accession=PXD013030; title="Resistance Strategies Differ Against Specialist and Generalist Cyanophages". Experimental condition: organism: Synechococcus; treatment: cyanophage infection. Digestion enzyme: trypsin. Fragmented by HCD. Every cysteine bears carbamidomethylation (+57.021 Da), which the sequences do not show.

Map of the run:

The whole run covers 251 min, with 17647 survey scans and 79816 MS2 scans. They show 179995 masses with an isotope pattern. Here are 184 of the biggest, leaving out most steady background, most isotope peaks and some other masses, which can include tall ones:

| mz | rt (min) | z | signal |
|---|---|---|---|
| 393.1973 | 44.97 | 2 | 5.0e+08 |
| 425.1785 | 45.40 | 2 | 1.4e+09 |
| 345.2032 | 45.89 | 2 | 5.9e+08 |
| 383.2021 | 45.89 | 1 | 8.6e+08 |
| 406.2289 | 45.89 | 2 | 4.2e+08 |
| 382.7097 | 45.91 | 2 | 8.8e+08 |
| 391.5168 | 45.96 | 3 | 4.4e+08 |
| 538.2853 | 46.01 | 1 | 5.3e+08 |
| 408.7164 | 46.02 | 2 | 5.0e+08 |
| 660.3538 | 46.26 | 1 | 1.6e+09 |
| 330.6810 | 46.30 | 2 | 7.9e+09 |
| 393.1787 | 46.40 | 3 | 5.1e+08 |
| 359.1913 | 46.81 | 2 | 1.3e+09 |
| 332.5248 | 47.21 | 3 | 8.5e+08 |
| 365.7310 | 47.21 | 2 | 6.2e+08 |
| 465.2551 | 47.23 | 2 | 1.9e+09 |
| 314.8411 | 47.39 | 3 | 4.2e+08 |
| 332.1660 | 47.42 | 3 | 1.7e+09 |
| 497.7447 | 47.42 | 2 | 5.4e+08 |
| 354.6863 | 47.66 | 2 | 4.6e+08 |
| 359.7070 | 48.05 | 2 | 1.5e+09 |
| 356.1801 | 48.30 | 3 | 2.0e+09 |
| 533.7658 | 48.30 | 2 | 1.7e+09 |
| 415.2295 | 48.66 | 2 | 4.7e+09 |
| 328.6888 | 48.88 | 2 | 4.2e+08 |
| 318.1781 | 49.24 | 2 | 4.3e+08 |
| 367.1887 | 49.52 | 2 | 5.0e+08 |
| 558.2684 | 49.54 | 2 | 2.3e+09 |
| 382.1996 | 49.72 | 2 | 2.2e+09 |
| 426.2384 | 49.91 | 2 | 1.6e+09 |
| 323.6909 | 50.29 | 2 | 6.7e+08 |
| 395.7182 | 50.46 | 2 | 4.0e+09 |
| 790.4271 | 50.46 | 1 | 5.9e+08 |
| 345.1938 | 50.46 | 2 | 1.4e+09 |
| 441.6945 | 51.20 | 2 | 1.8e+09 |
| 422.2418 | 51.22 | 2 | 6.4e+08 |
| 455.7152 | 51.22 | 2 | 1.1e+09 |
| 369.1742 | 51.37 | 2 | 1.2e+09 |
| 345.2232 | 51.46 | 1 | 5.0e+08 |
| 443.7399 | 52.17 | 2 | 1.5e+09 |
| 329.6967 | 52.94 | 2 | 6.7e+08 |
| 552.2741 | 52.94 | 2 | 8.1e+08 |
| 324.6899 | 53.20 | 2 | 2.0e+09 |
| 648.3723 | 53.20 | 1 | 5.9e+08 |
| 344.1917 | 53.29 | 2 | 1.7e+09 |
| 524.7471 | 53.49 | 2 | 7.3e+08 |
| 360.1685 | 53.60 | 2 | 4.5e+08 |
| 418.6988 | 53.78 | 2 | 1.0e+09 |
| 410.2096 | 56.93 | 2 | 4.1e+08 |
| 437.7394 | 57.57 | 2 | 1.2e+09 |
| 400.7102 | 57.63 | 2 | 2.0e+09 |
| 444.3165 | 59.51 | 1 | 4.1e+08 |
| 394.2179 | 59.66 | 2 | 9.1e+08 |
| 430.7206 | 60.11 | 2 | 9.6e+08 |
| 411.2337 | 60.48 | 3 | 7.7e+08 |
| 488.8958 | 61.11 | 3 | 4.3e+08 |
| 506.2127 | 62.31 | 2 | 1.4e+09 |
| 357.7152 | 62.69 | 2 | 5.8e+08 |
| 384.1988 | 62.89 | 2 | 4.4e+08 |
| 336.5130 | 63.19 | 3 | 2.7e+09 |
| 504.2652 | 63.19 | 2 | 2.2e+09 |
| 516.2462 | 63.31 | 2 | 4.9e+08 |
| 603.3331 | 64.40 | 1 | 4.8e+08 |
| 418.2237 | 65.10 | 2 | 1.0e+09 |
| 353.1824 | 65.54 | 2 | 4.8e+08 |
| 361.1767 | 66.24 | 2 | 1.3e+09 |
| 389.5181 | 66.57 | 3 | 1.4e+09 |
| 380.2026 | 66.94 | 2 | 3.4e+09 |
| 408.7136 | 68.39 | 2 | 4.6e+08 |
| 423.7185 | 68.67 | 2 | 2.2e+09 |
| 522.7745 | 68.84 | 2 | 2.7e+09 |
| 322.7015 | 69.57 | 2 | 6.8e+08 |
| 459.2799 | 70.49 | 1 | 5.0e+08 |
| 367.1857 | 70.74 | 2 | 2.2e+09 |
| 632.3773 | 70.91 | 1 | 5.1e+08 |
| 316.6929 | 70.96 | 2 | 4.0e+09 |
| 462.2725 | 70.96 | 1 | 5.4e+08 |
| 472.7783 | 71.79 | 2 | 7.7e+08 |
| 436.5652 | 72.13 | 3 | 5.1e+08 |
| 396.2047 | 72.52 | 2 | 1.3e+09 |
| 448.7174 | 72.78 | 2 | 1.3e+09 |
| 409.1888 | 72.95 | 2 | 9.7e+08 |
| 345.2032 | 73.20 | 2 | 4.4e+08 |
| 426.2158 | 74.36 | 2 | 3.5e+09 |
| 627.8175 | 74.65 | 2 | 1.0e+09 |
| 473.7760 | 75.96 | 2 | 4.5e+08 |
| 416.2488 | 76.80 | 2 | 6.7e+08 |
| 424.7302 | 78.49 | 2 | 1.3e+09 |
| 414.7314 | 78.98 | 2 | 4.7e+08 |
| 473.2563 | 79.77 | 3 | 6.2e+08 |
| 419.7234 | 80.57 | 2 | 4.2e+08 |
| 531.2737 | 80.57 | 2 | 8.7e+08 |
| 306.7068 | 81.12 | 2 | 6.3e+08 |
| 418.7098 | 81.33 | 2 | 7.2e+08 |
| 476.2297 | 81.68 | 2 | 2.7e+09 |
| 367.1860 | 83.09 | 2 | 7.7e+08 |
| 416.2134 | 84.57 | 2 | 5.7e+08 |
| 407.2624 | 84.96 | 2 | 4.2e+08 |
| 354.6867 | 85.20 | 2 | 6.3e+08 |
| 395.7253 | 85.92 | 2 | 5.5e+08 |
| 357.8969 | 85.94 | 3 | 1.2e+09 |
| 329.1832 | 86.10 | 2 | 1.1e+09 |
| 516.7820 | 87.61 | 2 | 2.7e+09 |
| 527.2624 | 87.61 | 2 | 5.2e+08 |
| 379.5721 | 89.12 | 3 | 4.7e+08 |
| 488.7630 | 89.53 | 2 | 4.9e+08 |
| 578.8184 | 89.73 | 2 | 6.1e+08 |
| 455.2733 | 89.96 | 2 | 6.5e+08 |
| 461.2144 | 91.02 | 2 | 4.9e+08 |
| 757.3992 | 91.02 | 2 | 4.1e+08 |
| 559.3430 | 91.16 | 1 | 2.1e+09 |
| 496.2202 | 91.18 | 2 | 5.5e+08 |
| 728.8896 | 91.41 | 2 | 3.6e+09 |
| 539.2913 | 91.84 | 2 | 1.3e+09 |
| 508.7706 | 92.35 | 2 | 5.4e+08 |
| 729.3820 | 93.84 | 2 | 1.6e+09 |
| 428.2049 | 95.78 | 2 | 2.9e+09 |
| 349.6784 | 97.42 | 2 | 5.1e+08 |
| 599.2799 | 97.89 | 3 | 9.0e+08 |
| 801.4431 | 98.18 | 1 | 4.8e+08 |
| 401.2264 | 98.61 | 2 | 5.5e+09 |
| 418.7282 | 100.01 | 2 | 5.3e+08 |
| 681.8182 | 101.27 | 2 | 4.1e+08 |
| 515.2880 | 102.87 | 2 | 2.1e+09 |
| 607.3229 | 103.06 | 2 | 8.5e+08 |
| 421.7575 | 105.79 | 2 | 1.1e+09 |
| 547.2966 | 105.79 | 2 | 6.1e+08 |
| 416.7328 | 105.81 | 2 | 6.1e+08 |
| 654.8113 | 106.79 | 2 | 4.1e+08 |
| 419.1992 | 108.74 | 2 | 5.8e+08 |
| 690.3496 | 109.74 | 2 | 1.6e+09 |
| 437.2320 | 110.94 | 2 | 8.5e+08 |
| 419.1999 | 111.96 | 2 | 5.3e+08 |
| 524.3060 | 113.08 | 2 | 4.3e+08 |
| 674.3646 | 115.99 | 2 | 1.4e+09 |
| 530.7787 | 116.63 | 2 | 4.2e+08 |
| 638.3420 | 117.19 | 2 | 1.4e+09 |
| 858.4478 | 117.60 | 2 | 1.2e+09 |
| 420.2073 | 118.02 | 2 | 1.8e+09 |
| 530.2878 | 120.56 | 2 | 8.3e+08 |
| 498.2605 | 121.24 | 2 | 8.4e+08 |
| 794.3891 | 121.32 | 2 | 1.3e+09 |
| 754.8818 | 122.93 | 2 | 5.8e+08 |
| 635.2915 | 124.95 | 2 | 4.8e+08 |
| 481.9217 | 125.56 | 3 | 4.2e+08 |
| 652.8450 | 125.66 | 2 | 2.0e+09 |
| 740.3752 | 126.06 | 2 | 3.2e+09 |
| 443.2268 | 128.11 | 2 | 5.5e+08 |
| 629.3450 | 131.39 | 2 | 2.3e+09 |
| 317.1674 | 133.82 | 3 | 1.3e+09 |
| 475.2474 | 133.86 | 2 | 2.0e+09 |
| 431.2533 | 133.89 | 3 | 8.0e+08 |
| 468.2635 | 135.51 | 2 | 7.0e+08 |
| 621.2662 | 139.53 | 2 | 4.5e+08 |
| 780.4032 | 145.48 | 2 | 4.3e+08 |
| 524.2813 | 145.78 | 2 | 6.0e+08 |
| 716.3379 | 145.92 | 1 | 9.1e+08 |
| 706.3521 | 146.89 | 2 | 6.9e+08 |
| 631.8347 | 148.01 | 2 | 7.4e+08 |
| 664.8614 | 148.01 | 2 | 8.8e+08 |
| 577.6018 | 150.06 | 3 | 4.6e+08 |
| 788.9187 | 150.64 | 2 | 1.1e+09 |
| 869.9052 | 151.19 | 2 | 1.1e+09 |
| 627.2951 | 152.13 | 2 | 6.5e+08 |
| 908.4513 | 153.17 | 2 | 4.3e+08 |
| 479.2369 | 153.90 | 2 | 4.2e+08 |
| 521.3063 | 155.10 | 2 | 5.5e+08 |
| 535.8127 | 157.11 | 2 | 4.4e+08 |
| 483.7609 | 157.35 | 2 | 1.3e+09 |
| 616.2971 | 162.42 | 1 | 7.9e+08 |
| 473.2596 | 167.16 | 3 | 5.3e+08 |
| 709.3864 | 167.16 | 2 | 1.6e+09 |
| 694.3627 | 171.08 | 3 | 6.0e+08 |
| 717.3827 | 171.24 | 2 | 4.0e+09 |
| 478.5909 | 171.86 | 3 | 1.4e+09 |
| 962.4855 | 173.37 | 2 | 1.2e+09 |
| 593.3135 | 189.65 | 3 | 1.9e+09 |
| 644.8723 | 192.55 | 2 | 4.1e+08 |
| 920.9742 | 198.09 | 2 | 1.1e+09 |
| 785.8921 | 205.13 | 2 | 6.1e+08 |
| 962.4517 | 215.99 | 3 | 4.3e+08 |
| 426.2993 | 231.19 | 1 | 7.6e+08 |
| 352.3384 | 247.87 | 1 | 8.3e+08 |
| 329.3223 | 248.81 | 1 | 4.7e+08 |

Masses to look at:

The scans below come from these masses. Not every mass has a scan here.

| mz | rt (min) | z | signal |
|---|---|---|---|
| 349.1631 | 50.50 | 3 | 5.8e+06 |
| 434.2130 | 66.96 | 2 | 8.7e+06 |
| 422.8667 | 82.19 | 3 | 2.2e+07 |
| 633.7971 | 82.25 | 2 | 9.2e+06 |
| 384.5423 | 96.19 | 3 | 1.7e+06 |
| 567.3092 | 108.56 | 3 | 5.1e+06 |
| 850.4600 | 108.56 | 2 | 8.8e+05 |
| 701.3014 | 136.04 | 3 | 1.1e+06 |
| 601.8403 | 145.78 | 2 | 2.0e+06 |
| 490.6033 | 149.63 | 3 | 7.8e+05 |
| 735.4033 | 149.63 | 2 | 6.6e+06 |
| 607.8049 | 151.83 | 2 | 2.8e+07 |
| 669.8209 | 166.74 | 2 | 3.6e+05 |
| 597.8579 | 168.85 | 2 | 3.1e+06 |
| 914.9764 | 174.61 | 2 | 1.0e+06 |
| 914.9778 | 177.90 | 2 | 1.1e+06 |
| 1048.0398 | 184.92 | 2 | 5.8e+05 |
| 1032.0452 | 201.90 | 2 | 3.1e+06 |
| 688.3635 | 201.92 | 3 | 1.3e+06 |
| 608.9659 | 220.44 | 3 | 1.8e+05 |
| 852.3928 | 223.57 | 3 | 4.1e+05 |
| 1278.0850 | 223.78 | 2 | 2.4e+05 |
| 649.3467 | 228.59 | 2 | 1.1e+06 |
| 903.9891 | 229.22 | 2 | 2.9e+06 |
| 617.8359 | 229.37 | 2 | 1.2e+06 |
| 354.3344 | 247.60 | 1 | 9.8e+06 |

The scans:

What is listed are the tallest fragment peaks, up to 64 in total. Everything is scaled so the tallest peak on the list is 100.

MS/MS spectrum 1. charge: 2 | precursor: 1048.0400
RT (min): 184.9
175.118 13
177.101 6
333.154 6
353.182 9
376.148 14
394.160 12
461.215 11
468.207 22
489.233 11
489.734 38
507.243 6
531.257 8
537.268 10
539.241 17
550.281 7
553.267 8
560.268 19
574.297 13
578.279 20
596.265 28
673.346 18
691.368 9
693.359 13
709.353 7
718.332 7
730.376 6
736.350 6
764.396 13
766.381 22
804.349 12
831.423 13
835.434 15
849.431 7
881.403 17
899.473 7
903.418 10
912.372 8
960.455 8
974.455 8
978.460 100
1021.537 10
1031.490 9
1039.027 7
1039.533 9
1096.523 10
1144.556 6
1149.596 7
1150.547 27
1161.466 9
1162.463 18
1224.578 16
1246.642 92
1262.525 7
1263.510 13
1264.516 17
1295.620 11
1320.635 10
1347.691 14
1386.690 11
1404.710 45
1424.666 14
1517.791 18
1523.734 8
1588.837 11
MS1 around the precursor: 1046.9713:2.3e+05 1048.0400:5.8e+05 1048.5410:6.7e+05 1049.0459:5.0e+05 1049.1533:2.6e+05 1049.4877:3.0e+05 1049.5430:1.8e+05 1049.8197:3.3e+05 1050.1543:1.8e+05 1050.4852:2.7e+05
Ion assignments: 537.27: y(4), 693.36: y(6) +GV, 764.40: y(7) +A, 835.43: y(8) +A, 1021.54: y(10) +SV, 1149.60: y(12) +GA, 1246.64: y(13) +P, 1347.69: y(14) +T, 1404.71: y(15) +G, 1517.79: y(16) +L, 1588.84: y(17) +A, 394.16: b(3) +ETY, 507.24: b(4) +L, 578.28: b(5) +A, 691.37: b(6) +L, 849.43: b(8) +GT, 1386.69: y(15)-H2O, 376.15: b(3)-H2O, 489.23: b(4)-H2O, 560.27: b(5)-H2O, 673.35: b(6)-H2O, 730.38: b(7)-H2O, 831.42: b(8)-H2O, 1039.03: parent-H2O++, 1039.53: parent-NH3++
Peptide matches: {"ETYLALGTPGASVAAGVNLM(+31.99)K": "85%", "something unlisted": "15%"}

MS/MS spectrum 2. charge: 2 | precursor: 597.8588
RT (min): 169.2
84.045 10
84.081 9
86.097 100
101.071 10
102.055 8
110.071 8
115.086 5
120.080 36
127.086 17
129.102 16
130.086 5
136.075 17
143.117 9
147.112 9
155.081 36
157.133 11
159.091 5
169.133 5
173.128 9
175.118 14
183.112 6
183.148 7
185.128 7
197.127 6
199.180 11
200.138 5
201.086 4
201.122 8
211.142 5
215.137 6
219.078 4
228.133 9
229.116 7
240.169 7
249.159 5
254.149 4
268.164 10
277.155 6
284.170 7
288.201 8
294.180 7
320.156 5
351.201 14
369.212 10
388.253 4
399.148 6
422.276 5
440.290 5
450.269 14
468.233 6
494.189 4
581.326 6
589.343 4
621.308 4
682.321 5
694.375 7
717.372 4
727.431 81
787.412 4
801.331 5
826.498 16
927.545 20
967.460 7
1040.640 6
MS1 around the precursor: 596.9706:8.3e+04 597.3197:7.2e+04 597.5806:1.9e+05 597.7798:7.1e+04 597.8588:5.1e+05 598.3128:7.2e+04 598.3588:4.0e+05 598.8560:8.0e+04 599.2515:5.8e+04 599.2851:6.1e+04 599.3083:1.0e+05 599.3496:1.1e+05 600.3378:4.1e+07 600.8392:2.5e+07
Ion assignments: 147.11: y(1) +K, 388.25: y(3) +QL, 727.43: y(6) +PLE, 826.50: y(7) +V, 927.55: y(8) +T, 1040.64: y(9) +L, 155.08: b(2) +GP, 268.16: b(3) +L, 369.21: b(4) +T, 129.10: y(1)-H2O, 130.09: y(1)-NH3, 351.20: b(4)-H2O, 450.27: b(5)-H2O, 127.09: a(2), 240.17: a(3), 589.34: parent-NH3++, 169.13: int VP-CO, 173.13: int TV-CO, 183.11: int TV-H2O, 183.15: int PL-CO, 197.13: int VP, 201.12: int TV, 211.14: int PL, 215.14: int LT, 581.33: int PLEQL, 84.05: Imm-E-H2O, 84.08: Imm-K-NH3, 86.10: Imm-L/I, 101.07: Imm-Q, 102.06: Imm-E
Peptide matches: {"GPLTVPLEQLK": "99%"}

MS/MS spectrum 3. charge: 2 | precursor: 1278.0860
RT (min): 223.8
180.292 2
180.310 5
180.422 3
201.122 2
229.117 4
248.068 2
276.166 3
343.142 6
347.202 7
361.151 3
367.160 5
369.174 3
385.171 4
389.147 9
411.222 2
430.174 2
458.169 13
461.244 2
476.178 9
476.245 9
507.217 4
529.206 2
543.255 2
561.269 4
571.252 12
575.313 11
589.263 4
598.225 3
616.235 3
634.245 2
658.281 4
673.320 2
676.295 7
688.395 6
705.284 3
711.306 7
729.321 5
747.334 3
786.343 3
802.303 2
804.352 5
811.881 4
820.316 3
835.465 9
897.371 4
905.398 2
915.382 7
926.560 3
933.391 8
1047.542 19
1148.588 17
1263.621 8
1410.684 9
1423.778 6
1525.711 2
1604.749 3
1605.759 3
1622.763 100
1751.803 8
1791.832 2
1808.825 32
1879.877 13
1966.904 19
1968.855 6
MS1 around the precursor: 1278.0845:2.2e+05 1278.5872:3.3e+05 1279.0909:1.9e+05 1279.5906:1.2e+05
Ion assignments: 276.17: y(2) +TR, 347.20: y(3) +A, 476.25: y(4) +E, 575.31: y(5) +V, 688.40: y(6) +I, 835.47: y(7) +F, 1047.54: y(9) +PD, 1148.59: y(10) +T, 1263.62: y(11) +D, 1410.68: y(12) +F, 1525.71: y(13) +D, 1622.76: y(14) +P, 811.88: y(14)++, 1751.80: y(15) +E, 1808.83: y(16) +G, 1879.88: y(17) +A, 1966.90: y(18) +S, 229.12: b(2) +DI, 389.15: b(3) +C, 476.18: b(4) +S, 589.26: b(5) +L, 676.30: b(6) +S, 747.33: b(7) +A, 804.35: b(8) +G, 933.39: b(9) +E, 1604.75: y(14)-H2O, 458.17: b(4)-H2O, 571.25: b(5)-H2O, 658.28: b(6)-H2O, 729.32: b(7)-H2O, 786.34: b(8)-H2O, 915.38: b(9)-H2O, 201.12: a(2), 361.15: a(3), 561.27: a(5), 905.40: a(9), 248.07: int CS, 1605.76: y(14)-H2O isotope
Peptide matches: {"DICSLSAGEPDFDTPDFIVEATR": "99%"}

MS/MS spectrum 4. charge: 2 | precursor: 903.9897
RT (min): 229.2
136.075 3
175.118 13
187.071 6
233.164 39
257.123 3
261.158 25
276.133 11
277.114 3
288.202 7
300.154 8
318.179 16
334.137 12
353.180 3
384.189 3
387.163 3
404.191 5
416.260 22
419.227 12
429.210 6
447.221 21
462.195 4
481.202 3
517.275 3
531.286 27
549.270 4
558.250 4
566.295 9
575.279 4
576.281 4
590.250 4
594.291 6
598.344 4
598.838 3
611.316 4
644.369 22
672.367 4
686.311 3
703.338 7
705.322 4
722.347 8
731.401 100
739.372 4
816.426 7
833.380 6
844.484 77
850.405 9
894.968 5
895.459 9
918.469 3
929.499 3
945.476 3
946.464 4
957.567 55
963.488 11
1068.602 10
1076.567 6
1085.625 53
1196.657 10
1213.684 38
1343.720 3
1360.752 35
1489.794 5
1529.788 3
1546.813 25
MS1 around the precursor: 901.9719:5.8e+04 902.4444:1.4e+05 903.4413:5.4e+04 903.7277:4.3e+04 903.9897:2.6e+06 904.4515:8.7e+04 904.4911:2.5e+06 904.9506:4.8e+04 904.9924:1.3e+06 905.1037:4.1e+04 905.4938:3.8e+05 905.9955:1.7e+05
Ion assignments: 175.12: y(1) +R, 288.20: y(2) +L, 416.26: y(3) +Q, 531.29: y(4) +D, 644.37: y(5) +L, 731.40: y(6) +S, 844.48: y(7) +L, 957.57: y(8) +L, 1085.63: y(9) +Q, 1213.68: y(10) +Q, 1360.75: y(11) +F, 1489.79: y(12) +E, 1546.81: y(13) +G, 261.16: b(2) +FL, 318.18: b(3) +G, 447.22: b(4) +E, 594.29: b(5) +F, 722.35: b(6) +Q, 850.41: b(7) +Q, 963.49: b(8) +L, 1076.57: b(9) +L, 1068.60: y(9)-NH3, 1196.66: y(10)-NH3, 598.34: y(10)-H2O++, 598.84: y(10)-NH3++, 1343.72: y(11)-NH3, 672.37: y(11)-NH3++, 1529.79: y(13)-NH3, 429.21: b(4)-H2O, 576.28: b(5)-H2O, 705.32: b(6)-NH3, 833.38: b(7)-NH3, 945.48: b(8)-H2O, 946.46: b(8)-NH3, 233.16: a(2), 419.23: a(4), 566.30: a(5), 187.07: int GE, 257.12: int QQ, 276.13: int FQ, 277.11: int EF, 300.15: int LGE, 334.14: int GEF, 404.19: int FQQ, 462.20: int GEFQ, 517.28: int FQQL
Peptide matches: {"FLGEFQQLLSLDQLR": "99%"}

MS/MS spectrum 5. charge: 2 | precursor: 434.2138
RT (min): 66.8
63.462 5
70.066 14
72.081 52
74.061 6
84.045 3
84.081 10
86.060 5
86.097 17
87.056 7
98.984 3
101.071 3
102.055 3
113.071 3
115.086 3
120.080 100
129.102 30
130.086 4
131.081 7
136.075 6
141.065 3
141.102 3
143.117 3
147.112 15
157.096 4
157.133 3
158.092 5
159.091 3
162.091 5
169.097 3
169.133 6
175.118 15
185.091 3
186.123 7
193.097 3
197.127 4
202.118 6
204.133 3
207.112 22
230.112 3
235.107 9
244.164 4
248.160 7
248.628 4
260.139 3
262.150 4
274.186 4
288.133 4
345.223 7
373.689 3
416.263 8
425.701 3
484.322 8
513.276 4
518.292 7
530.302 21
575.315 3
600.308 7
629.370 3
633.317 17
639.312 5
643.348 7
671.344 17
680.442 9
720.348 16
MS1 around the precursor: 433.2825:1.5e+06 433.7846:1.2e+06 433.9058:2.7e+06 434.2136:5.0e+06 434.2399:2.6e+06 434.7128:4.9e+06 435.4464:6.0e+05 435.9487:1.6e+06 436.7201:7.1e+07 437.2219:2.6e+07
Ion assignments: 147.11: y(1) +K, 518.29: y(5), 633.32: y(6) +D, 720.35: y(7) +S, 235.11: b(2) +FS, 129.10: y(1)-H2O, 130.09: y(1)-NH3, 207.11: a(2), 425.70: parent-NH3++, 84.08: Imm-K-NH3, 86.10: Imm-L/I, 87.06: Imm-N, 120.08: Imm-F
Peptide matches: {"FSDGSNLK": "99%"}

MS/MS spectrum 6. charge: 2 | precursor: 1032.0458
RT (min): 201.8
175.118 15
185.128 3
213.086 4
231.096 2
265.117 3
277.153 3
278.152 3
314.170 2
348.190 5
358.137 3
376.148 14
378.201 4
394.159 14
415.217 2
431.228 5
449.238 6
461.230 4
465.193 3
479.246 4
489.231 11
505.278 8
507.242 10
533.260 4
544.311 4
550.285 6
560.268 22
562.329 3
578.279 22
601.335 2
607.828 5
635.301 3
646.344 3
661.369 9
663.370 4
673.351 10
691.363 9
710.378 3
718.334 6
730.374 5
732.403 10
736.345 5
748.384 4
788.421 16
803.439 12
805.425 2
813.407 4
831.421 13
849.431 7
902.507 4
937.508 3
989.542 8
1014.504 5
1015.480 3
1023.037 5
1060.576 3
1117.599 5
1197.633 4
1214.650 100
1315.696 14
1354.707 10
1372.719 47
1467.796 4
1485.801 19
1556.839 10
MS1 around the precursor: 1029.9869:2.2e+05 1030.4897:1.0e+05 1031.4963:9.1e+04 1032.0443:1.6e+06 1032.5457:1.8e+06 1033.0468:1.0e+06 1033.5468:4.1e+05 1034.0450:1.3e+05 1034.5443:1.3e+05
Relative to scan 1, the neutral mass is about 31.99 Da lighter. The peaks in common include that scan's b(3), b(4), b(5), b(6) and b(8). Moved by the same mass: that scan's y(4) to 505.28, y(6) to 661.37, y(7) to 732.40, y(8) to 803.44, y(10) to 989.54.
Ion assignments: 278.15: y(2) +MK, 505.28: y(4) +NL, 661.37: y(6) +GV, 732.40: y(7) +A, 803.44: y(8) +A, 902.51: y(9) +V, 989.54: y(10) +S, 1060.58: y(11) +A, 1117.60: y(12) +G, 1214.65: y(13) +P, 607.83: y(13)++, 1315.70: y(14) +T, 1372.72: y(15) +G, 1485.80: y(16) +L, 1556.84: y(17) +A, 231.10: b(2) +ET, 394.16: b(3) +Y, 507.24: b(4) +L, 578.28: b(5) +A, 691.36: b(6) +L, 748.38: b(7) +G, 849.43: b(8) +T, 1197.63: y(13)-NH3, 1354.71: y(15)-H2O, 1467.80: y(16)-H2O, 213.09: b(2)-H2O, 376.15: b(3)-H2O, 489.23: b(4)-H2O, 560.27: b(5)-H2O, 673.35: b(6)-H2O, 730.37: b(7)-H2O, 831.42: b(8)-H2O, 479.25: a(4), 550.29: a(5), 663.37: a(6), 1023.04: parent-H2O++, 185.13: int LA, 265.12: int TY, 277.15: int YL, 348.19: int YLA, 378.20: int TYL, 449.24: int TYLA
Peptide matches: {"ETYLALGTPGASVAAGVNLMK": "99%"}

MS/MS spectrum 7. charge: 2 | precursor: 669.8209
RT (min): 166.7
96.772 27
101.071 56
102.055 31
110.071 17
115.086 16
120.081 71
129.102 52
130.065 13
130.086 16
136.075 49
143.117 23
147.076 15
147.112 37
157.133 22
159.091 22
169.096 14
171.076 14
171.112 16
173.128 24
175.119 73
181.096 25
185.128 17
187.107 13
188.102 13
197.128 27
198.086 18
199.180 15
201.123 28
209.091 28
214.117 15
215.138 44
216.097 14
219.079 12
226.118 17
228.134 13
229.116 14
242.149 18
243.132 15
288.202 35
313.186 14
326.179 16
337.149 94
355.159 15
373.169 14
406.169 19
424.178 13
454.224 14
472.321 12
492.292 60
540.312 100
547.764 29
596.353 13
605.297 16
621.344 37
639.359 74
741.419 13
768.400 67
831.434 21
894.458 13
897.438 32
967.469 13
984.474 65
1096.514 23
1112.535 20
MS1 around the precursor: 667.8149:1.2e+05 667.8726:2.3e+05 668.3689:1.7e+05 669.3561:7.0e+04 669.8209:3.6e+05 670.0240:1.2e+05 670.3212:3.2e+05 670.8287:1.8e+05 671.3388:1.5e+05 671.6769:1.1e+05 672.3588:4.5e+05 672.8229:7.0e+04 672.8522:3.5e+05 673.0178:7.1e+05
Ion assignments: 175.12: y(1) +R, 288.20: y(2) +L, 492.29: y(4) +GF, 639.36: y(5) +F, 768.40: y(6) +E, 897.44: y(7) +E, 984.47: y(8) +S, 1112.54: y(9) +Q, 605.30: y(10)++ +P, 355.16: b(3) +EPQ, 547.76: y(9)-H2O++, 209.09: b(2)-H2O, 337.15: b(3)-H2O, 424.18: b(4)-H2O, 102.06: a(1), 188.10: int QS-CO, 198.09: int QS-H2O, 216.10: int QS, 226.12: int PQ, 101.07: Imm-Q, 120.08: Imm-F
Peptide matches: {"EPQSEEFGFLR": "99%"}

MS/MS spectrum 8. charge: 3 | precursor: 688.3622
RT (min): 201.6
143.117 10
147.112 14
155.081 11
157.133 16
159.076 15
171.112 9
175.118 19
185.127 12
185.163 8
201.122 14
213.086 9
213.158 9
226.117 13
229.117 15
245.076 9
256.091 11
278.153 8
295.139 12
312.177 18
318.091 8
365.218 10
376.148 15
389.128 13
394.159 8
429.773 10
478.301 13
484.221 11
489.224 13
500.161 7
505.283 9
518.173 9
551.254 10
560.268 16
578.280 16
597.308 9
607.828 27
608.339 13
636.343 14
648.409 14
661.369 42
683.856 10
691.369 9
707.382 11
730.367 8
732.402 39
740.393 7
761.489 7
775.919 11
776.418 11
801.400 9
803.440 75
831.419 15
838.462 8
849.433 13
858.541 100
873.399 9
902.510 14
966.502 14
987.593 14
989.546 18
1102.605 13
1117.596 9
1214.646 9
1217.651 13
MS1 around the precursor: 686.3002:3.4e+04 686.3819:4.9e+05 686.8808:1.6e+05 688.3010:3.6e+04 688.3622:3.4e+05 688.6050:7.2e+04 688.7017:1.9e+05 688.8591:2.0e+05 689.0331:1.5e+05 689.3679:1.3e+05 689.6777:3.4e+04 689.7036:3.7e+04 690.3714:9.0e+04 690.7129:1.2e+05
Same neutral mass as scan 6, at another charge and at about the same time. Shared peaks include that scan's y(6), y(7), y(8), y(9), y(10), y(12), y(13) and y(13)++.
Ion assignments: 147.11: y(1) +K, 278.15: y(2) +M, 505.28: y(4) +NL, 661.37: y(6) +GV, 732.40: y(7) +A, 803.44: y(8) +A, 902.51: y(9) +V, 989.55: y(10) +S, 1117.60: y(12) +GA, 1214.65: y(13) +P, 607.83: y(13)++, 394.16: b(3) +ETY, 578.28: b(5) +LA, 691.37: b(6) +L, 849.43: b(8) +GT, 213.09: b(2)-H2O, 376.15: b(3)-H2O, 560.27: b(5)-H2O, 730.37: b(7)-H2O, 831.42: b(8)-H2O, 226.12: int PGA
Peptide matches: {"ETYLALGTPGASVAAGVNLMK": "99%"}

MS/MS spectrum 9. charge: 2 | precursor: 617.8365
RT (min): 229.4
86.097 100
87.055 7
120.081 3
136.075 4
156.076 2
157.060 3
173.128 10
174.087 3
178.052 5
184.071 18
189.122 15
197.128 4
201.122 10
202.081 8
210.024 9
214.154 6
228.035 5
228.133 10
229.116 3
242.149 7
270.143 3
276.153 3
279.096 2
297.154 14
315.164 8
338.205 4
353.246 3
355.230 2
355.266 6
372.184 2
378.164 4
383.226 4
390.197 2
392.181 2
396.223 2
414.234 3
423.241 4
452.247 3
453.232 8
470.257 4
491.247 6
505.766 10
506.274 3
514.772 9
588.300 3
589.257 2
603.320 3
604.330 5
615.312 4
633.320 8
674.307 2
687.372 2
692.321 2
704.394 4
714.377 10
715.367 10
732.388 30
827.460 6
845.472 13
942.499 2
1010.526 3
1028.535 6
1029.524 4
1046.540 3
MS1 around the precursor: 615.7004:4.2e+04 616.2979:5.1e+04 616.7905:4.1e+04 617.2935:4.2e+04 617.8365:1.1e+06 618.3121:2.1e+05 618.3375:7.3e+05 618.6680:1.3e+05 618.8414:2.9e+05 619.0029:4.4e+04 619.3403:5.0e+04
Ion assignments: 189.12: y(2) +LG, 276.15: y(3) +S, 390.20: y(4) +N, 242.15: b(2) +QL, 355.23: b(3) +L, 470.26: b(4) +D, 633.32: b(5) +Y, 732.39: b(6) +V, 845.47: b(7) +I, 1046.54: b(9) +NS, 372.18: y(4)-H2O, 338.21: b(3)-NH3, 452.25: b(4)-H2O, 453.23: b(4)-NH3, 615.31: b(5)-H2O, 714.38: b(6)-H2O, 715.37: b(6)-NH3, 827.46: b(7)-H2O, 942.50: b(8)-NH3, 1028.54: b(9)-H2O, 1029.52: b(9)-NH3, 214.15: a(2), 704.39: a(6), 173.13: int SL-CO, 174.09: int NS-CO, 184.07: int NS-H2O, 201.12: int SL, 202.08: int NS, 228.13: int IN, 229.12: int LD, 279.10: int DY, 297.15: int INS-H2O, 315.16: int INS, 378.16: int DYV, 392.18: int LDY, 414.23: int VINS, 491.25: int LDYV, 86.10: Imm-L/I, 87.06: Imm-N, 136.08: Imm-Y
Peptide matches: {"QLLDYVINSLG": "99%"}

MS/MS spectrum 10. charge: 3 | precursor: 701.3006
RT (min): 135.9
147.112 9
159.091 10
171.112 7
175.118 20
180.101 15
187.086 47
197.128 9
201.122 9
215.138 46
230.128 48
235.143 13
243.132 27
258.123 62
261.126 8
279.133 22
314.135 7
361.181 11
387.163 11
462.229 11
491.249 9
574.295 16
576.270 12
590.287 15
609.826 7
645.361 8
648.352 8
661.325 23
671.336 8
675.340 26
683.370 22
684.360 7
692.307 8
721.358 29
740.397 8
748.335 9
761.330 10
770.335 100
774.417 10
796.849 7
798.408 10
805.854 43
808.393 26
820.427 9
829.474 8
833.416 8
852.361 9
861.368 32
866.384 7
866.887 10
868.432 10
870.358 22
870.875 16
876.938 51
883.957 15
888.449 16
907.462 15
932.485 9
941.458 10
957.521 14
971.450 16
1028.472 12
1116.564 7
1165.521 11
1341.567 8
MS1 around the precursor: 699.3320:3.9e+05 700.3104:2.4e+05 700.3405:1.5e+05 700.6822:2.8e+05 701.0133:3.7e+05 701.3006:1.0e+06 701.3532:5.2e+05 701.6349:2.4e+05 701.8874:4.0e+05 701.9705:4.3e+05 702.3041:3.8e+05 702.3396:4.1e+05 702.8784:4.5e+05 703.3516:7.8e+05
Ion assignments: no ion series assigned
Peptide matches: no confident match

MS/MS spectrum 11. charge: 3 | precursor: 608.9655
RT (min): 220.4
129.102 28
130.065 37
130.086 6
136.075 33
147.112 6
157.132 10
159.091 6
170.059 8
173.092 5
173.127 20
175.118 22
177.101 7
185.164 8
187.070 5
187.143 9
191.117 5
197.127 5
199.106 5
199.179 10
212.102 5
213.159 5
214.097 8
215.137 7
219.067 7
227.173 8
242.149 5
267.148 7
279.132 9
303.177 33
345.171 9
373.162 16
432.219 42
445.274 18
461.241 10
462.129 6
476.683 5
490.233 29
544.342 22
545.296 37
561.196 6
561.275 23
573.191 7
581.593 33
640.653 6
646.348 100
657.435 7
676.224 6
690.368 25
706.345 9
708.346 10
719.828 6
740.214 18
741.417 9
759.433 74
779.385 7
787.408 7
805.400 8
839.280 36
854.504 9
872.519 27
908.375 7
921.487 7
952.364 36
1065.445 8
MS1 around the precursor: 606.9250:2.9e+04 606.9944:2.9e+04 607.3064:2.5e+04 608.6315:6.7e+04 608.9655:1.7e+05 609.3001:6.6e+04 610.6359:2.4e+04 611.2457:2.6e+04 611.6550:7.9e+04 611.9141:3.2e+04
Ion assignments: 175.12: y(1) +R, 303.18: y(2) +Q, 432.22: y(3) +E, 545.30: y(4) +I, 646.35: y(5) +T, 759.43: y(6) +L, 872.52: y(7) +L, 740.21: b(6), 839.28: b(7) +V, 952.36: b(8) +L, 1065.45: b(9) +L, 741.42: y(6)-H2O, 854.50: y(7)-H2O, 185.16: int VL-CO, 187.07: int DA, 187.14: int LT-CO, 197.13: int LT-H2O, 199.18: int LL-CO, 213.16: int VL, 215.14: int LT, 227.17: int LL, 462.13: int DCDA, 136.08: Imm-Y
Peptide matches: {"YDCDADVLLLTIEQR isolated at M+1": "99%"}

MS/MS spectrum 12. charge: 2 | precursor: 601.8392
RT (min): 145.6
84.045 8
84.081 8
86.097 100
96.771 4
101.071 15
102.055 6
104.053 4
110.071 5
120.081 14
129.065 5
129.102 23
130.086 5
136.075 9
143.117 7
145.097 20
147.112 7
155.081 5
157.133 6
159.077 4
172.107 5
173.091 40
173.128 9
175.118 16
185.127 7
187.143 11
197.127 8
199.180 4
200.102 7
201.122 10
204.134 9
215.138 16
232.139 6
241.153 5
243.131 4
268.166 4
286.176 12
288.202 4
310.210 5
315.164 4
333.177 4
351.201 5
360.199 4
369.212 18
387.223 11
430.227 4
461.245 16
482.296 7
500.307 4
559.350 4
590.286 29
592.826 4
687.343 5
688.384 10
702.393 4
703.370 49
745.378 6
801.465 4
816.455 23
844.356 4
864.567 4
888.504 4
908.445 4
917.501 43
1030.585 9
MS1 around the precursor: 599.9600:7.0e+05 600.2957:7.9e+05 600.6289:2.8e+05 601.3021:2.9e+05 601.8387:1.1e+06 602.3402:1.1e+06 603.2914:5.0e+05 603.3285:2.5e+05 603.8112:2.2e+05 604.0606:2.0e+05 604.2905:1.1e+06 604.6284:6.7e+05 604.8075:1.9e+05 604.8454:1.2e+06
Ion assignments: 175.12: y(1) +R, 232.14: y(2) +G, 360.20: y(3) +Q, 461.25: y(4) +T, 590.29: y(5) +E, 703.37: y(6) +L, 816.46: y(7) +L, 917.50: y(8) +T, 1030.59: y(9) +I, 173.09: b(2) +TA, 286.18: b(3) +I, 387.22: b(4) +T, 500.31: b(5) +L, 155.08: b(2)-H2O, 268.17: b(3)-H2O, 369.21: b(4)-H2O, 482.30: b(5)-H2O, 145.10: a(2), 157.13: int AI-CO, 185.13: int AI, 187.14: int IT-CO, 197.13: int IT-H2O, 215.14: int IT, 243.13: int LE, 84.05: Imm-E-H2O, 86.10: Imm-L/I, 101.07: Imm-Q, 102.06: Imm-E
Peptide matches: {"TAITLLETQGR": "99%"}

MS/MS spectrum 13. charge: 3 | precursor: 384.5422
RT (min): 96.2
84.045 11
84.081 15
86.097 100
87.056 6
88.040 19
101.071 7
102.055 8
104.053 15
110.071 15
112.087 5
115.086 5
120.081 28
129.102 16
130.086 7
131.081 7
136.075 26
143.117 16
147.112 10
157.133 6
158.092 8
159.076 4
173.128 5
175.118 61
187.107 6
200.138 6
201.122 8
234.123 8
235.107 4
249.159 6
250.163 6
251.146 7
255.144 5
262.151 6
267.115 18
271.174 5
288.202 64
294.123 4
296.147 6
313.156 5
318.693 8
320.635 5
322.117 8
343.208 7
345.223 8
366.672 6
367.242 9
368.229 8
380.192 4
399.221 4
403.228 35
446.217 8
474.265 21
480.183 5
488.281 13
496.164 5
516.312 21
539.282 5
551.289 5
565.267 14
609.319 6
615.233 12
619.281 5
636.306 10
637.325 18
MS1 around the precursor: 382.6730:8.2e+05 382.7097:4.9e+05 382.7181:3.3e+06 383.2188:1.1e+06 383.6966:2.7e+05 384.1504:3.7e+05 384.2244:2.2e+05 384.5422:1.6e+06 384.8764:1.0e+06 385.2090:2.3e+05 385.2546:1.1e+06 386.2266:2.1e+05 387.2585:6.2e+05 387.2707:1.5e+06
Ion assignments: 175.12: y(1) +R, 288.20: y(2) +L, 403.23: y(3) +D, 516.31: y(4) +L, 251.15: b(2) +LH, 380.19: b(3) +E, 565.27: b(5) +QG, 636.31: b(6) +A, 158.09: y(1)-NH3, 271.17: y(2)-NH3, 619.28: b(6)-NH3, 84.05: Imm-E-H2O, 86.10: Imm-L/I, 88.04: Imm-D, 101.07: Imm-Q, 102.06: Imm-E, 110.07: Imm-H, 112.09: Imm-R-NH3
Peptide matches: {"LHEQGALDLR": "99%"}

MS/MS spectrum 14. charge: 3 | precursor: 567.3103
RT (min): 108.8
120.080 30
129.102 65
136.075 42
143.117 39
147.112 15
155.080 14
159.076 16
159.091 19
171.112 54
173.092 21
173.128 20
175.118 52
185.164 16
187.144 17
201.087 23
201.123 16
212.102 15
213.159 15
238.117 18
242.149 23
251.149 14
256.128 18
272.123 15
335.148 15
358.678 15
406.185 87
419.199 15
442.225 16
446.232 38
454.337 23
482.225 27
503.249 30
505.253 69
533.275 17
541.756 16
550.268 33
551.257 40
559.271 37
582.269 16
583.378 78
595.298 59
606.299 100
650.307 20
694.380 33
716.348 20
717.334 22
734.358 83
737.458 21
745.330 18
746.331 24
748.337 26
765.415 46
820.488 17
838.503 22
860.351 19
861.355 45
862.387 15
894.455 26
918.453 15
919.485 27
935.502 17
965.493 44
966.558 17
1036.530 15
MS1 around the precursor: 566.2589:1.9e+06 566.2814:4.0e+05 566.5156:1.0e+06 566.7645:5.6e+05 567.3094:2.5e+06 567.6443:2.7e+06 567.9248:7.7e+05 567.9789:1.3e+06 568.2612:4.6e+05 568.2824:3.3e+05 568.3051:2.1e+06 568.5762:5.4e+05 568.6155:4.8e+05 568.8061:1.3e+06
Ion assignments: 175.12: y(1) +R, 335.15: y(2) +C, 406.19: y(3) +A, 505.25: y(4) +V, 606.30: y(5) +T, 734.36: y(6) +Q, 559.27: y(10)++, 454.34: b(4), 583.38: b(5) +E, 737.46: b(7) +PG, 838.50: b(8) +T, 966.56: b(9) +Q, 716.35: y(6)-H2O, 717.33: y(6)-NH3, 358.68: y(6)-H2O++, 550.27: y(10)-H2O++, 820.49: b(8)-H2O, 238.12: int PGT-H2O, 256.13: int PGT
Peptide matches: {"KLVLEPGTQQTVACR": "99%"}

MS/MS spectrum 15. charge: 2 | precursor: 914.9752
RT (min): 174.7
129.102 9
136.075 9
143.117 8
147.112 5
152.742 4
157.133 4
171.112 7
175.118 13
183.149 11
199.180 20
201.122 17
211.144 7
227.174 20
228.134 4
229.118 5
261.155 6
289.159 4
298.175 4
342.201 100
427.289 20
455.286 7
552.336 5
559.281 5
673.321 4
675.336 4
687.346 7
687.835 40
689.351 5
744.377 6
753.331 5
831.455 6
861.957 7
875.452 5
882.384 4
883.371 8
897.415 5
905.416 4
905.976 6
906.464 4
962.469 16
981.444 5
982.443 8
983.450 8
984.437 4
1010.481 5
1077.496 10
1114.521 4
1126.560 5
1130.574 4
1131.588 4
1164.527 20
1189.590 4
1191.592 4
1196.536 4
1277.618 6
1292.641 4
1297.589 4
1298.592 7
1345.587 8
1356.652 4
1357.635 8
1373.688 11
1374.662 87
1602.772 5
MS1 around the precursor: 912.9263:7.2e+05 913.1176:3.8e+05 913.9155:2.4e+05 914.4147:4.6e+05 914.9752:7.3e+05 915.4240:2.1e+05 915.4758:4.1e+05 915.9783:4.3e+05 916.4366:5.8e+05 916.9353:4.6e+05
Ion assignments: 147.11: y(1) +K, 261.16: y(2) +N, 689.35: y(6), 962.47: y(8) +CI, 1077.50: y(9) +N(+0.98), 1164.53: y(10) +S, 1277.62: y(11) +I, 1374.66: y(12) +P, 687.84: y(12)++, 744.38: y(13)++ +I, 1602.77: y(14) +D, 227.17: b(2) +LI, 342.20: b(3) +D, 455.29: b(4) +I, 552.34: b(5) +P, 129.10: y(1)-H2O, 1356.65: y(12)-H2O, 1357.64: y(12)-NH3, 1010.48: b(9)-NH3, 199.18: a(2), 427.29: a(4), 905.98: parent-H2O++, 906.46: parent-NH3++, 183.15: int IP-CO, 201.12: int IS, 211.14: int IP, 228.13: int IN, 229.12: int ID, 298.18: int PIS
Peptide matches: {"LIDIPISN(+0.98)CINSNINK": "99%"}

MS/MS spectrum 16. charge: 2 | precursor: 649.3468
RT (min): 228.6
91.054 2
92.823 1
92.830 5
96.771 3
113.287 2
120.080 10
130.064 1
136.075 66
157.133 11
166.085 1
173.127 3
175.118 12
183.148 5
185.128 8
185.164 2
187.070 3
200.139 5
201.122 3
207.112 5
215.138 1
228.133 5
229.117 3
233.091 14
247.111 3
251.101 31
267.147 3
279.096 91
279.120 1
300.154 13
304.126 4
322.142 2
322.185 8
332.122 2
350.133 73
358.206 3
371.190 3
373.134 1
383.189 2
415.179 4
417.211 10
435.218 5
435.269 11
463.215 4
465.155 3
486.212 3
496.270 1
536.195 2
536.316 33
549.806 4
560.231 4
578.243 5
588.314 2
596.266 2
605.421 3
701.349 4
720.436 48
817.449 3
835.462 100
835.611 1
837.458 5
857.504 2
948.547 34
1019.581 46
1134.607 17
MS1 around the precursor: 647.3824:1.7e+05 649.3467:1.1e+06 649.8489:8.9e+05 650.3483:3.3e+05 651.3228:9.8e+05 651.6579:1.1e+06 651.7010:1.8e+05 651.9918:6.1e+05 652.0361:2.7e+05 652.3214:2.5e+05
Ion assignments: 175.12: y(1) +R, 322.19: y(2) +F, 435.27: y(3) +L, 536.32: y(4) +T, 720.44: y(6) +AL, 835.46: y(7) +D, 948.55: y(8) +L, 1019.58: y(9) +A, 1134.61: y(10) +D, 279.10: b(2) +YD, 350.13: b(3) +A, 463.22: b(4) +L, 578.24: b(5) +D, 817.45: y(7)-H2O, 332.12: b(3)-H2O, 560.23: b(5)-H2O, 251.10: a(2), 322.14: a(3), 435.22: a(4), 157.13: int AL-CO, 185.13: int AL, 187.07: int DA, 201.12: int LD-CO, 215.14: int LT, 229.12: int LD, 300.15: int DAL, 371.19: int ALDA, 415.18: int DALD, 120.08: Imm-F, 136.08: Imm-Y
Peptide matches: {"YDALDALTLFR": "90%"}

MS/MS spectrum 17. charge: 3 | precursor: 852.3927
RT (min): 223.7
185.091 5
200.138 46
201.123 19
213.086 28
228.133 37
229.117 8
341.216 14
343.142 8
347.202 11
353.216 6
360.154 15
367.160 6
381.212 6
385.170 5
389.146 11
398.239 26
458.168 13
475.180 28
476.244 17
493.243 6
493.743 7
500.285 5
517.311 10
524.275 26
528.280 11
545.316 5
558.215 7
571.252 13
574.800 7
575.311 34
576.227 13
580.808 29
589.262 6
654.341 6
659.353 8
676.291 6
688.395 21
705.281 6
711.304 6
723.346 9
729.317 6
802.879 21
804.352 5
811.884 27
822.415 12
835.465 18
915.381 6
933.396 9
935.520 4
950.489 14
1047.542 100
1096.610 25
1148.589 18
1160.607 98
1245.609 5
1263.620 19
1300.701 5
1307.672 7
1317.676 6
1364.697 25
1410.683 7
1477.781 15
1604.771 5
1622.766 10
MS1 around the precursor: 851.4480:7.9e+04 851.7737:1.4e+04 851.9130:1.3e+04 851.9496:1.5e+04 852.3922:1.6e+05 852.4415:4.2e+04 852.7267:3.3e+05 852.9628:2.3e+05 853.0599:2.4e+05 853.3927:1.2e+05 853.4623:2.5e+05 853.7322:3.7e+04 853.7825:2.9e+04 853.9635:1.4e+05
The same neutral mass as scan 3, in a different charge state and at about the same time. Recurring here: scan 3's y(6), y(7), y(9), y(10), y(11), y(12), y(14) and y(14)++.
Ion assignments: 347.20: y(3) +ATR, 476.24: y(4) +E, 575.31: y(5) +V, 688.40: y(6) +I, 835.47: y(7) +F, 950.49: y(8) +D, 1047.54: y(9) +P, 524.28: y(9)++, 1148.59: y(10) +T, 574.80: y(10)++, 1263.62: y(11) +D, 1410.68: y(12) +F, 1622.77: y(14) +PD, 811.88: y(14)++, 229.12: b(2) +DI, 389.15: b(3) +C, 589.26: b(5) +SL, 676.29: b(6) +S, 804.35: b(8) +AG, 933.40: b(9) +E, 1245.61: y(11)-H2O, 802.88: y(14)-H2O++, 458.17: b(4)-H2O, 571.25: b(5)-H2O, 729.32: b(7)-H2O, 915.38: b(9)-H2O, 201.12: a(2), 185.09: int PD-CO, 213.09: int PD, 360.15: int PDF, 475.18: int PDFD, 576.23: int PDFDT
Peptide matches: {"DICSLSAGEPDFDTPDFIVEATR": "99%"}

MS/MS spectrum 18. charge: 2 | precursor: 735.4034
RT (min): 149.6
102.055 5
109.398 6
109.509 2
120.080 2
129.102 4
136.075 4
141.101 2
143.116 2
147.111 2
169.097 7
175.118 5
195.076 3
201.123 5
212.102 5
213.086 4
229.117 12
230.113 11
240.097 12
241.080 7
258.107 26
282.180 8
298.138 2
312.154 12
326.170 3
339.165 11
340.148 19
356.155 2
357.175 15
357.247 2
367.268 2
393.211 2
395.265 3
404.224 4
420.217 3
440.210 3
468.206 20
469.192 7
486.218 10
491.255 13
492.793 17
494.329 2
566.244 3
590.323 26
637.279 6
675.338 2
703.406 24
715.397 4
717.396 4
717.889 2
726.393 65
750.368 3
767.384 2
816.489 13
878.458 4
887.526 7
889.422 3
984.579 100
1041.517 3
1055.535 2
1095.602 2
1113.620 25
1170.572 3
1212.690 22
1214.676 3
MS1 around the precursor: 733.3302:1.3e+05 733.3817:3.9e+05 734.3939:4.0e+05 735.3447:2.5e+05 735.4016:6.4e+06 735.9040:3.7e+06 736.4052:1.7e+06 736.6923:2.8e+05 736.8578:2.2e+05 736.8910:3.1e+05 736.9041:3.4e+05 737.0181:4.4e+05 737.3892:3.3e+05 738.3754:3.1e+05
Ion assignments: 175.12: y(1) +R, 404.22: y(4) +GAT, 491.26: y(5) +S, 590.32: y(6) +V, 703.41: y(7) +I, 816.49: y(8) +L, 887.53: y(9) +A, 984.58: y(10) +P, 492.79: y(10)++, 1113.62: y(11) +E, 1212.69: y(12) +V, 258.11: b(2) +QE, 357.18: b(3) +V, 486.22: b(4) +E, 767.38: b(7) +PAL, 1095.60: y(11)-H2O, 240.10: b(2)-H2O, 241.08: b(2)-NH3, 339.17: b(3)-H2O, 340.15: b(3)-NH3, 468.21: b(4)-H2O, 469.19: b(4)-NH3, 566.24: b(5)-NH3, 637.28: b(6)-NH3, 750.37: b(7)-NH3, 230.11: a(2), 726.39: parent-H2O++, 141.10: int PA-CO, 169.10: int PA, 201.12: int EV-CO, 229.12: int EV, 282.18: int PAL, 298.14: int EPA, 326.17: int VEP, 395.27: int PALI, 494.33: int PALIV, 102.06: Imm-E
Peptide matches: {"QEVEPALIVSGATR": "99%"}

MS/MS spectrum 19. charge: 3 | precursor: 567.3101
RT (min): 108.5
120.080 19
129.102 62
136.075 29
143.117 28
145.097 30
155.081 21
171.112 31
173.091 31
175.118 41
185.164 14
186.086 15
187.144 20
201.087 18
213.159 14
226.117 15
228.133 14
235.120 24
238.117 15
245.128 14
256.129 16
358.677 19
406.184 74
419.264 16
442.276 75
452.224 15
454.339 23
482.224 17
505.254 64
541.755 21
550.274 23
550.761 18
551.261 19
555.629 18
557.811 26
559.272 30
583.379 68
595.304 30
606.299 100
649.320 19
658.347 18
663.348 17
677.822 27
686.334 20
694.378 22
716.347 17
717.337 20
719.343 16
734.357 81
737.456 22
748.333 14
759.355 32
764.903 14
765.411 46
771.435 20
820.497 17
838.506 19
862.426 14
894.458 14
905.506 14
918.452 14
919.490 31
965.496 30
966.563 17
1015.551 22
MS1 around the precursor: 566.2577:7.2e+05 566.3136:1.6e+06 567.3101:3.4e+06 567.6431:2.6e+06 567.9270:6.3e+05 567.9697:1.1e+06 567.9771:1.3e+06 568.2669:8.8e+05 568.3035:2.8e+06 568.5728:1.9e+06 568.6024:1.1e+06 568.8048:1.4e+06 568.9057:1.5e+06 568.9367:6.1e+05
The same precursor as scan 14 and at about the same time. Recurring here: that scan's b(8), b(9), y(1), y(3), y(4), y(5), y(6) and y(10)++.
Ion assignments: 175.12: y(1) +R, 406.18: y(3) +AC, 505.25: y(4) +V, 606.30: y(5) +T, 734.36: y(6) +Q, 862.43: y(7) +Q, 559.27: y(10)++ +PGT, 454.34: b(4), 583.38: b(5) +E, 737.46: b(7) +PG, 838.51: b(8) +T, 966.56: b(9) +Q, 716.35: y(6)-H2O, 717.34: y(6)-NH3, 358.68: y(6)-H2O++, 550.27: y(10)-H2O++, 550.76: y(10)-NH3++, 820.50: b(8)-H2O, 238.12: int PGT-H2O, 256.13: int PGT, 551.26: y(10)-NH3++ isotope
Peptide matches: {"KLVLEPGTQQTVACR": "99%"}

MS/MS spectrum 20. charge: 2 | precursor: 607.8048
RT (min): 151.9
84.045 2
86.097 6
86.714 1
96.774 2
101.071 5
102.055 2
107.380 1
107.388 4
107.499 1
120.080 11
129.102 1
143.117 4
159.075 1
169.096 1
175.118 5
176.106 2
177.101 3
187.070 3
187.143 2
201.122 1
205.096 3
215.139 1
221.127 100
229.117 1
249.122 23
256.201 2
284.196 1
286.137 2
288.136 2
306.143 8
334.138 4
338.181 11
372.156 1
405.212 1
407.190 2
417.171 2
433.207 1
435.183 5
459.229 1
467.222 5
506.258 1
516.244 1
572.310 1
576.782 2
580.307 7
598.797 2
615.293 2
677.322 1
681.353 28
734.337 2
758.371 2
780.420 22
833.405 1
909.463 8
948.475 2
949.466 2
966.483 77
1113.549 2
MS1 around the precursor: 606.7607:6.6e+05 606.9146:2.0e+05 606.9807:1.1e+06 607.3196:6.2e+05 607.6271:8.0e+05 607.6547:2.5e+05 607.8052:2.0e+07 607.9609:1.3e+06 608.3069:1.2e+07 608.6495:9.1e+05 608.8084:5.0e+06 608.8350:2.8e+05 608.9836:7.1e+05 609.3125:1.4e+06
Ion assignments: 175.12: y(1) +R, 338.18: y(2) +Y, 467.22: y(3) +E, 580.31: y(4) +L, 681.35: y(5) +T, 780.42: y(6) +V, 909.46: y(7) +E, 966.48: y(8) +G, 1113.55: y(9) +F, 249.12: b(2) +TF, 306.14: b(3) +G, 435.18: b(4) +E, 948.48: y(8)-H2O, 949.47: y(8)-NH3, 288.14: b(3)-H2O, 417.17: b(4)-H2O, 516.24: b(5)-H2O, 221.13: a(2), 407.19: a(4), 598.80: parent-H2O++, 159.08: int GE-CO, 177.10: int FG-CO, 187.07: int GE, 187.14: int TL-CO, 201.12: int VT, 205.10: int FG, 215.14: int TL, 229.12: int EV, 286.14: int GEV, 334.14: int FGE, 433.21: int FGEV, 84.05: Imm-E-H2O, 86.10: Imm-L/I, 102.06: Imm-E, 120.08: Imm-F
Peptide matches: {"TFGEVTLEYR": "99%"}

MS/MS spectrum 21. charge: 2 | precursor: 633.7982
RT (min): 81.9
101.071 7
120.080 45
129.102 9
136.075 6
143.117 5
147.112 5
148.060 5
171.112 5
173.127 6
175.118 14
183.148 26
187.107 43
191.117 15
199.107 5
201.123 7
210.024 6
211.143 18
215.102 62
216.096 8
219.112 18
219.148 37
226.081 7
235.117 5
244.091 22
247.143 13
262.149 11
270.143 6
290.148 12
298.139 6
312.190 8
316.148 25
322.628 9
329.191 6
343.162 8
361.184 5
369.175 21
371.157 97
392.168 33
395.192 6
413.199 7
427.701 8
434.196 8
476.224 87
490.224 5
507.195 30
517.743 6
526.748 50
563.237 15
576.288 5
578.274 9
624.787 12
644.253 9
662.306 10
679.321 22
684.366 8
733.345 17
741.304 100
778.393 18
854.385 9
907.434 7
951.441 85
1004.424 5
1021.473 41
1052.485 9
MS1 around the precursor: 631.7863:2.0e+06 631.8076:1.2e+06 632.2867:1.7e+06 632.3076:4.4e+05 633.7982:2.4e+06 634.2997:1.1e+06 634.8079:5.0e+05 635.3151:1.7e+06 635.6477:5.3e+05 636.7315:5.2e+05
Ion assignments: 175.12: y(1) +R, 392.17: y(3) +GC, 507.20: y(4) +N(+0.98), 644.25: y(5) +H, 322.63: y(5)++, 741.30: y(6) +P, 371.16: y(6)++, 854.39: y(7) +L, 427.70: y(7)++, 951.44: y(8) +P, 476.22: y(8)++, 1052.49: y(9) +T, 526.75: y(9)++, 215.10: b(2) +DV, 316.15: b(3) +T, 413.20: b(4) +P, 517.74: y(9)-H2O++, 298.14: b(3)-H2O, 395.19: b(4)-H2O, 187.11: a(2), 624.79: parent-H2O++, 171.11: int TP-CO, 173.13: int VT-CO, 183.15: int PL-CO, 199.11: int TP, 201.12: int VT, 211.14: int PL, 235.12: int PH, 312.19: int TPL
Peptide matches: {"DVTPLPHN(+0.98)GCR": "95%"}

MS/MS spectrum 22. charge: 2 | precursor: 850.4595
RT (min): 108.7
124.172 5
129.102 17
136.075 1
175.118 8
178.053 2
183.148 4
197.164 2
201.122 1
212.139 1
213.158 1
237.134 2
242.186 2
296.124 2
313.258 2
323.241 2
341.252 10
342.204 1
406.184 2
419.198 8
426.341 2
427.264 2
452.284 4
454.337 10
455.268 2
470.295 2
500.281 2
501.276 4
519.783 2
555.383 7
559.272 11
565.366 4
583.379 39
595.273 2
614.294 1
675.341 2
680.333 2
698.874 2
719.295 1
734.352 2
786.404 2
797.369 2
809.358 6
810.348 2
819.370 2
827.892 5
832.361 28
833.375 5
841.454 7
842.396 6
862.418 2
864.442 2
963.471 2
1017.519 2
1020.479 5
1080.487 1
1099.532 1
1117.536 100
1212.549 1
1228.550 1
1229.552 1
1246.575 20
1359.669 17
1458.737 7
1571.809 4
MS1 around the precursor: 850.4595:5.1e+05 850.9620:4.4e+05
Same neutral mass as scan 19, at another charge and at about the same time. The peaks in common include scan 19's b(4), b(5), y(1), y(3), y(6), y(7) and y(10)++.
Ion assignments: 175.12: y(1) +R, 406.18: y(3) +AC, 734.35: y(6) +QTV, 862.42: y(7) +Q, 963.47: y(8) +T, 1020.48: y(9) +G, 1117.54: y(10) +P, 559.27: y(10)++, 1246.58: y(11) +E, 1359.67: y(12) +L, 680.33: y(12)++, 1458.74: y(13) +V, 1571.81: y(14) +L, 786.40: y(14)++, 242.19: b(2) +KL, 341.25: b(3) +V, 454.34: b(4) +L, 583.38: b(5) +E, 1099.53: y(10)-H2O, 1228.55: y(11)-H2O, 1229.55: y(11)-NH3, 323.24: b(3)-H2O, 565.37: b(5)-H2O, 313.26: a(3), 426.34: a(4), 555.38: a(5), 841.45: parent-H2O++, 201.12: int TV, 213.16: int LV
Peptide matches: {"KLVLEPGTQQTVACR": "99%"}

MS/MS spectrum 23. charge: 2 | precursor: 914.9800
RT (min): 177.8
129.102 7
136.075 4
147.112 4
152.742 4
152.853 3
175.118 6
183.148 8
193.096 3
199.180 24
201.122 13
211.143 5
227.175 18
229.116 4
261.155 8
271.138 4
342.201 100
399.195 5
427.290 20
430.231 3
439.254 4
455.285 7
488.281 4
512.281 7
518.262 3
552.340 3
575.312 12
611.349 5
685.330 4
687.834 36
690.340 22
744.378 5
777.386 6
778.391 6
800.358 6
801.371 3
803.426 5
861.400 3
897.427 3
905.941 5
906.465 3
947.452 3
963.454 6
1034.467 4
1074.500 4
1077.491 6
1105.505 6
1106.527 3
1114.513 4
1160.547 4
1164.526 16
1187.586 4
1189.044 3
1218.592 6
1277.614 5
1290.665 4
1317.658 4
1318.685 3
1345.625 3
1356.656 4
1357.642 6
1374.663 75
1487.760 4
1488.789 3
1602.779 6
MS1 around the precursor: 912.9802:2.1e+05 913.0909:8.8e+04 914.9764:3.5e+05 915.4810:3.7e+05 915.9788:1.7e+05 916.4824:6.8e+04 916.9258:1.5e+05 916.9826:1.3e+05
The same precursor as scan 15, but 3 min later. A modification may sit on another residue here, which would move the fragments between the two sites. Shared peaks include that scan's y(2), y(9), y(10), y(11), y(12), y(12)++, y(13)++ and y(14).
Ion assignments: 147.11: y(1) +K, 261.16: y(2) +N, 488.28: y(4) +NI, 575.31: y(5) +S, 690.34: y(6) +N(+0.98), 803.43: y(7) +I, 963.45: y(8) +C, 1077.49: y(9) +N, 1164.53: y(10) +S, 1277.61: y(11) +I, 1374.66: y(12) +P, 687.83: y(12)++, 1487.76: y(13) +I, 744.38: y(13)++, 1602.78: y(14) +D, 227.18: b(2) +LI, 342.20: b(3) +D, 455.29: b(4) +I, 552.34: b(5) +P, 129.10: y(1)-H2O, 1356.66: y(12)-H2O, 1357.64: y(12)-NH3, 199.18: a(2), 427.29: a(4), 906.47: parent-NH3++, 183.15: int IP-CO, 201.12: int IS, 211.14: int IP, 229.12: int ID, 439.25: int IDIP, 685.33: int PISNCI
Peptide matches: {"LIDIPISNCIN(+0.98)SNINK": "99%"}

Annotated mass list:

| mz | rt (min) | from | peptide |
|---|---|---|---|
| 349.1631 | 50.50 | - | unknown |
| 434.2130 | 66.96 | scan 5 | FSDGSNLK |
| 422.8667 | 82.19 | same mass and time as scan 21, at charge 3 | DVTPLPHN(+0.98)GCR |
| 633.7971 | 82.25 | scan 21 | DVTPLPHN(+0.98)GCR |
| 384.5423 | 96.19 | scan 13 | LHEQGALDLR |
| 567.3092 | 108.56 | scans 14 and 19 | KLVLEPGTQQTVACR |
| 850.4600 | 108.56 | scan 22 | KLVLEPGTQQTVACR |
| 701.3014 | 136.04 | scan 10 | unknown |
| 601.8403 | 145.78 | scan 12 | TAITLLETQGR |
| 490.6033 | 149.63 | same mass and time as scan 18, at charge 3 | QEVEPALIVSGATR |
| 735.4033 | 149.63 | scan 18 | QEVEPALIVSGATR |
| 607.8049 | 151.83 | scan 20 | TFGEVTLEYR |
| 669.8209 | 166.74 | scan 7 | EPQSEEFGFLR |
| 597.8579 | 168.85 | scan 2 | GPLTVPLEQLK |
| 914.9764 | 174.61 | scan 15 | LIDIPISN(+0.98)CINSNINK |
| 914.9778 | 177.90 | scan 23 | LIDIPISNCIN(+0.98)SNINK |
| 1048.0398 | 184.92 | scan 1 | ETYLALGTPGASVAAGVNLM(+31.99)K |
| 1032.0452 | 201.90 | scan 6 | ETYLALGTPGASVAAGVNLMK |
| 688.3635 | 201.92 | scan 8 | ETYLALGTPGASVAAGVNLMK |
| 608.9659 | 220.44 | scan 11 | YDCDADVLLLTIEQR isolated at M+1 |
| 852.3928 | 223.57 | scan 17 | DICSLSAGEPDFDTPDFIVEATR |
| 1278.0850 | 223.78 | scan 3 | DICSLSAGEPDFDTPDFIVEATR |
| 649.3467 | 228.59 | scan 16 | YDALDALTLFR |
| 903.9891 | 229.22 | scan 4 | FLGEFQQLLSLDQLR |
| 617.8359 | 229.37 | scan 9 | QLLDYVINSLG |
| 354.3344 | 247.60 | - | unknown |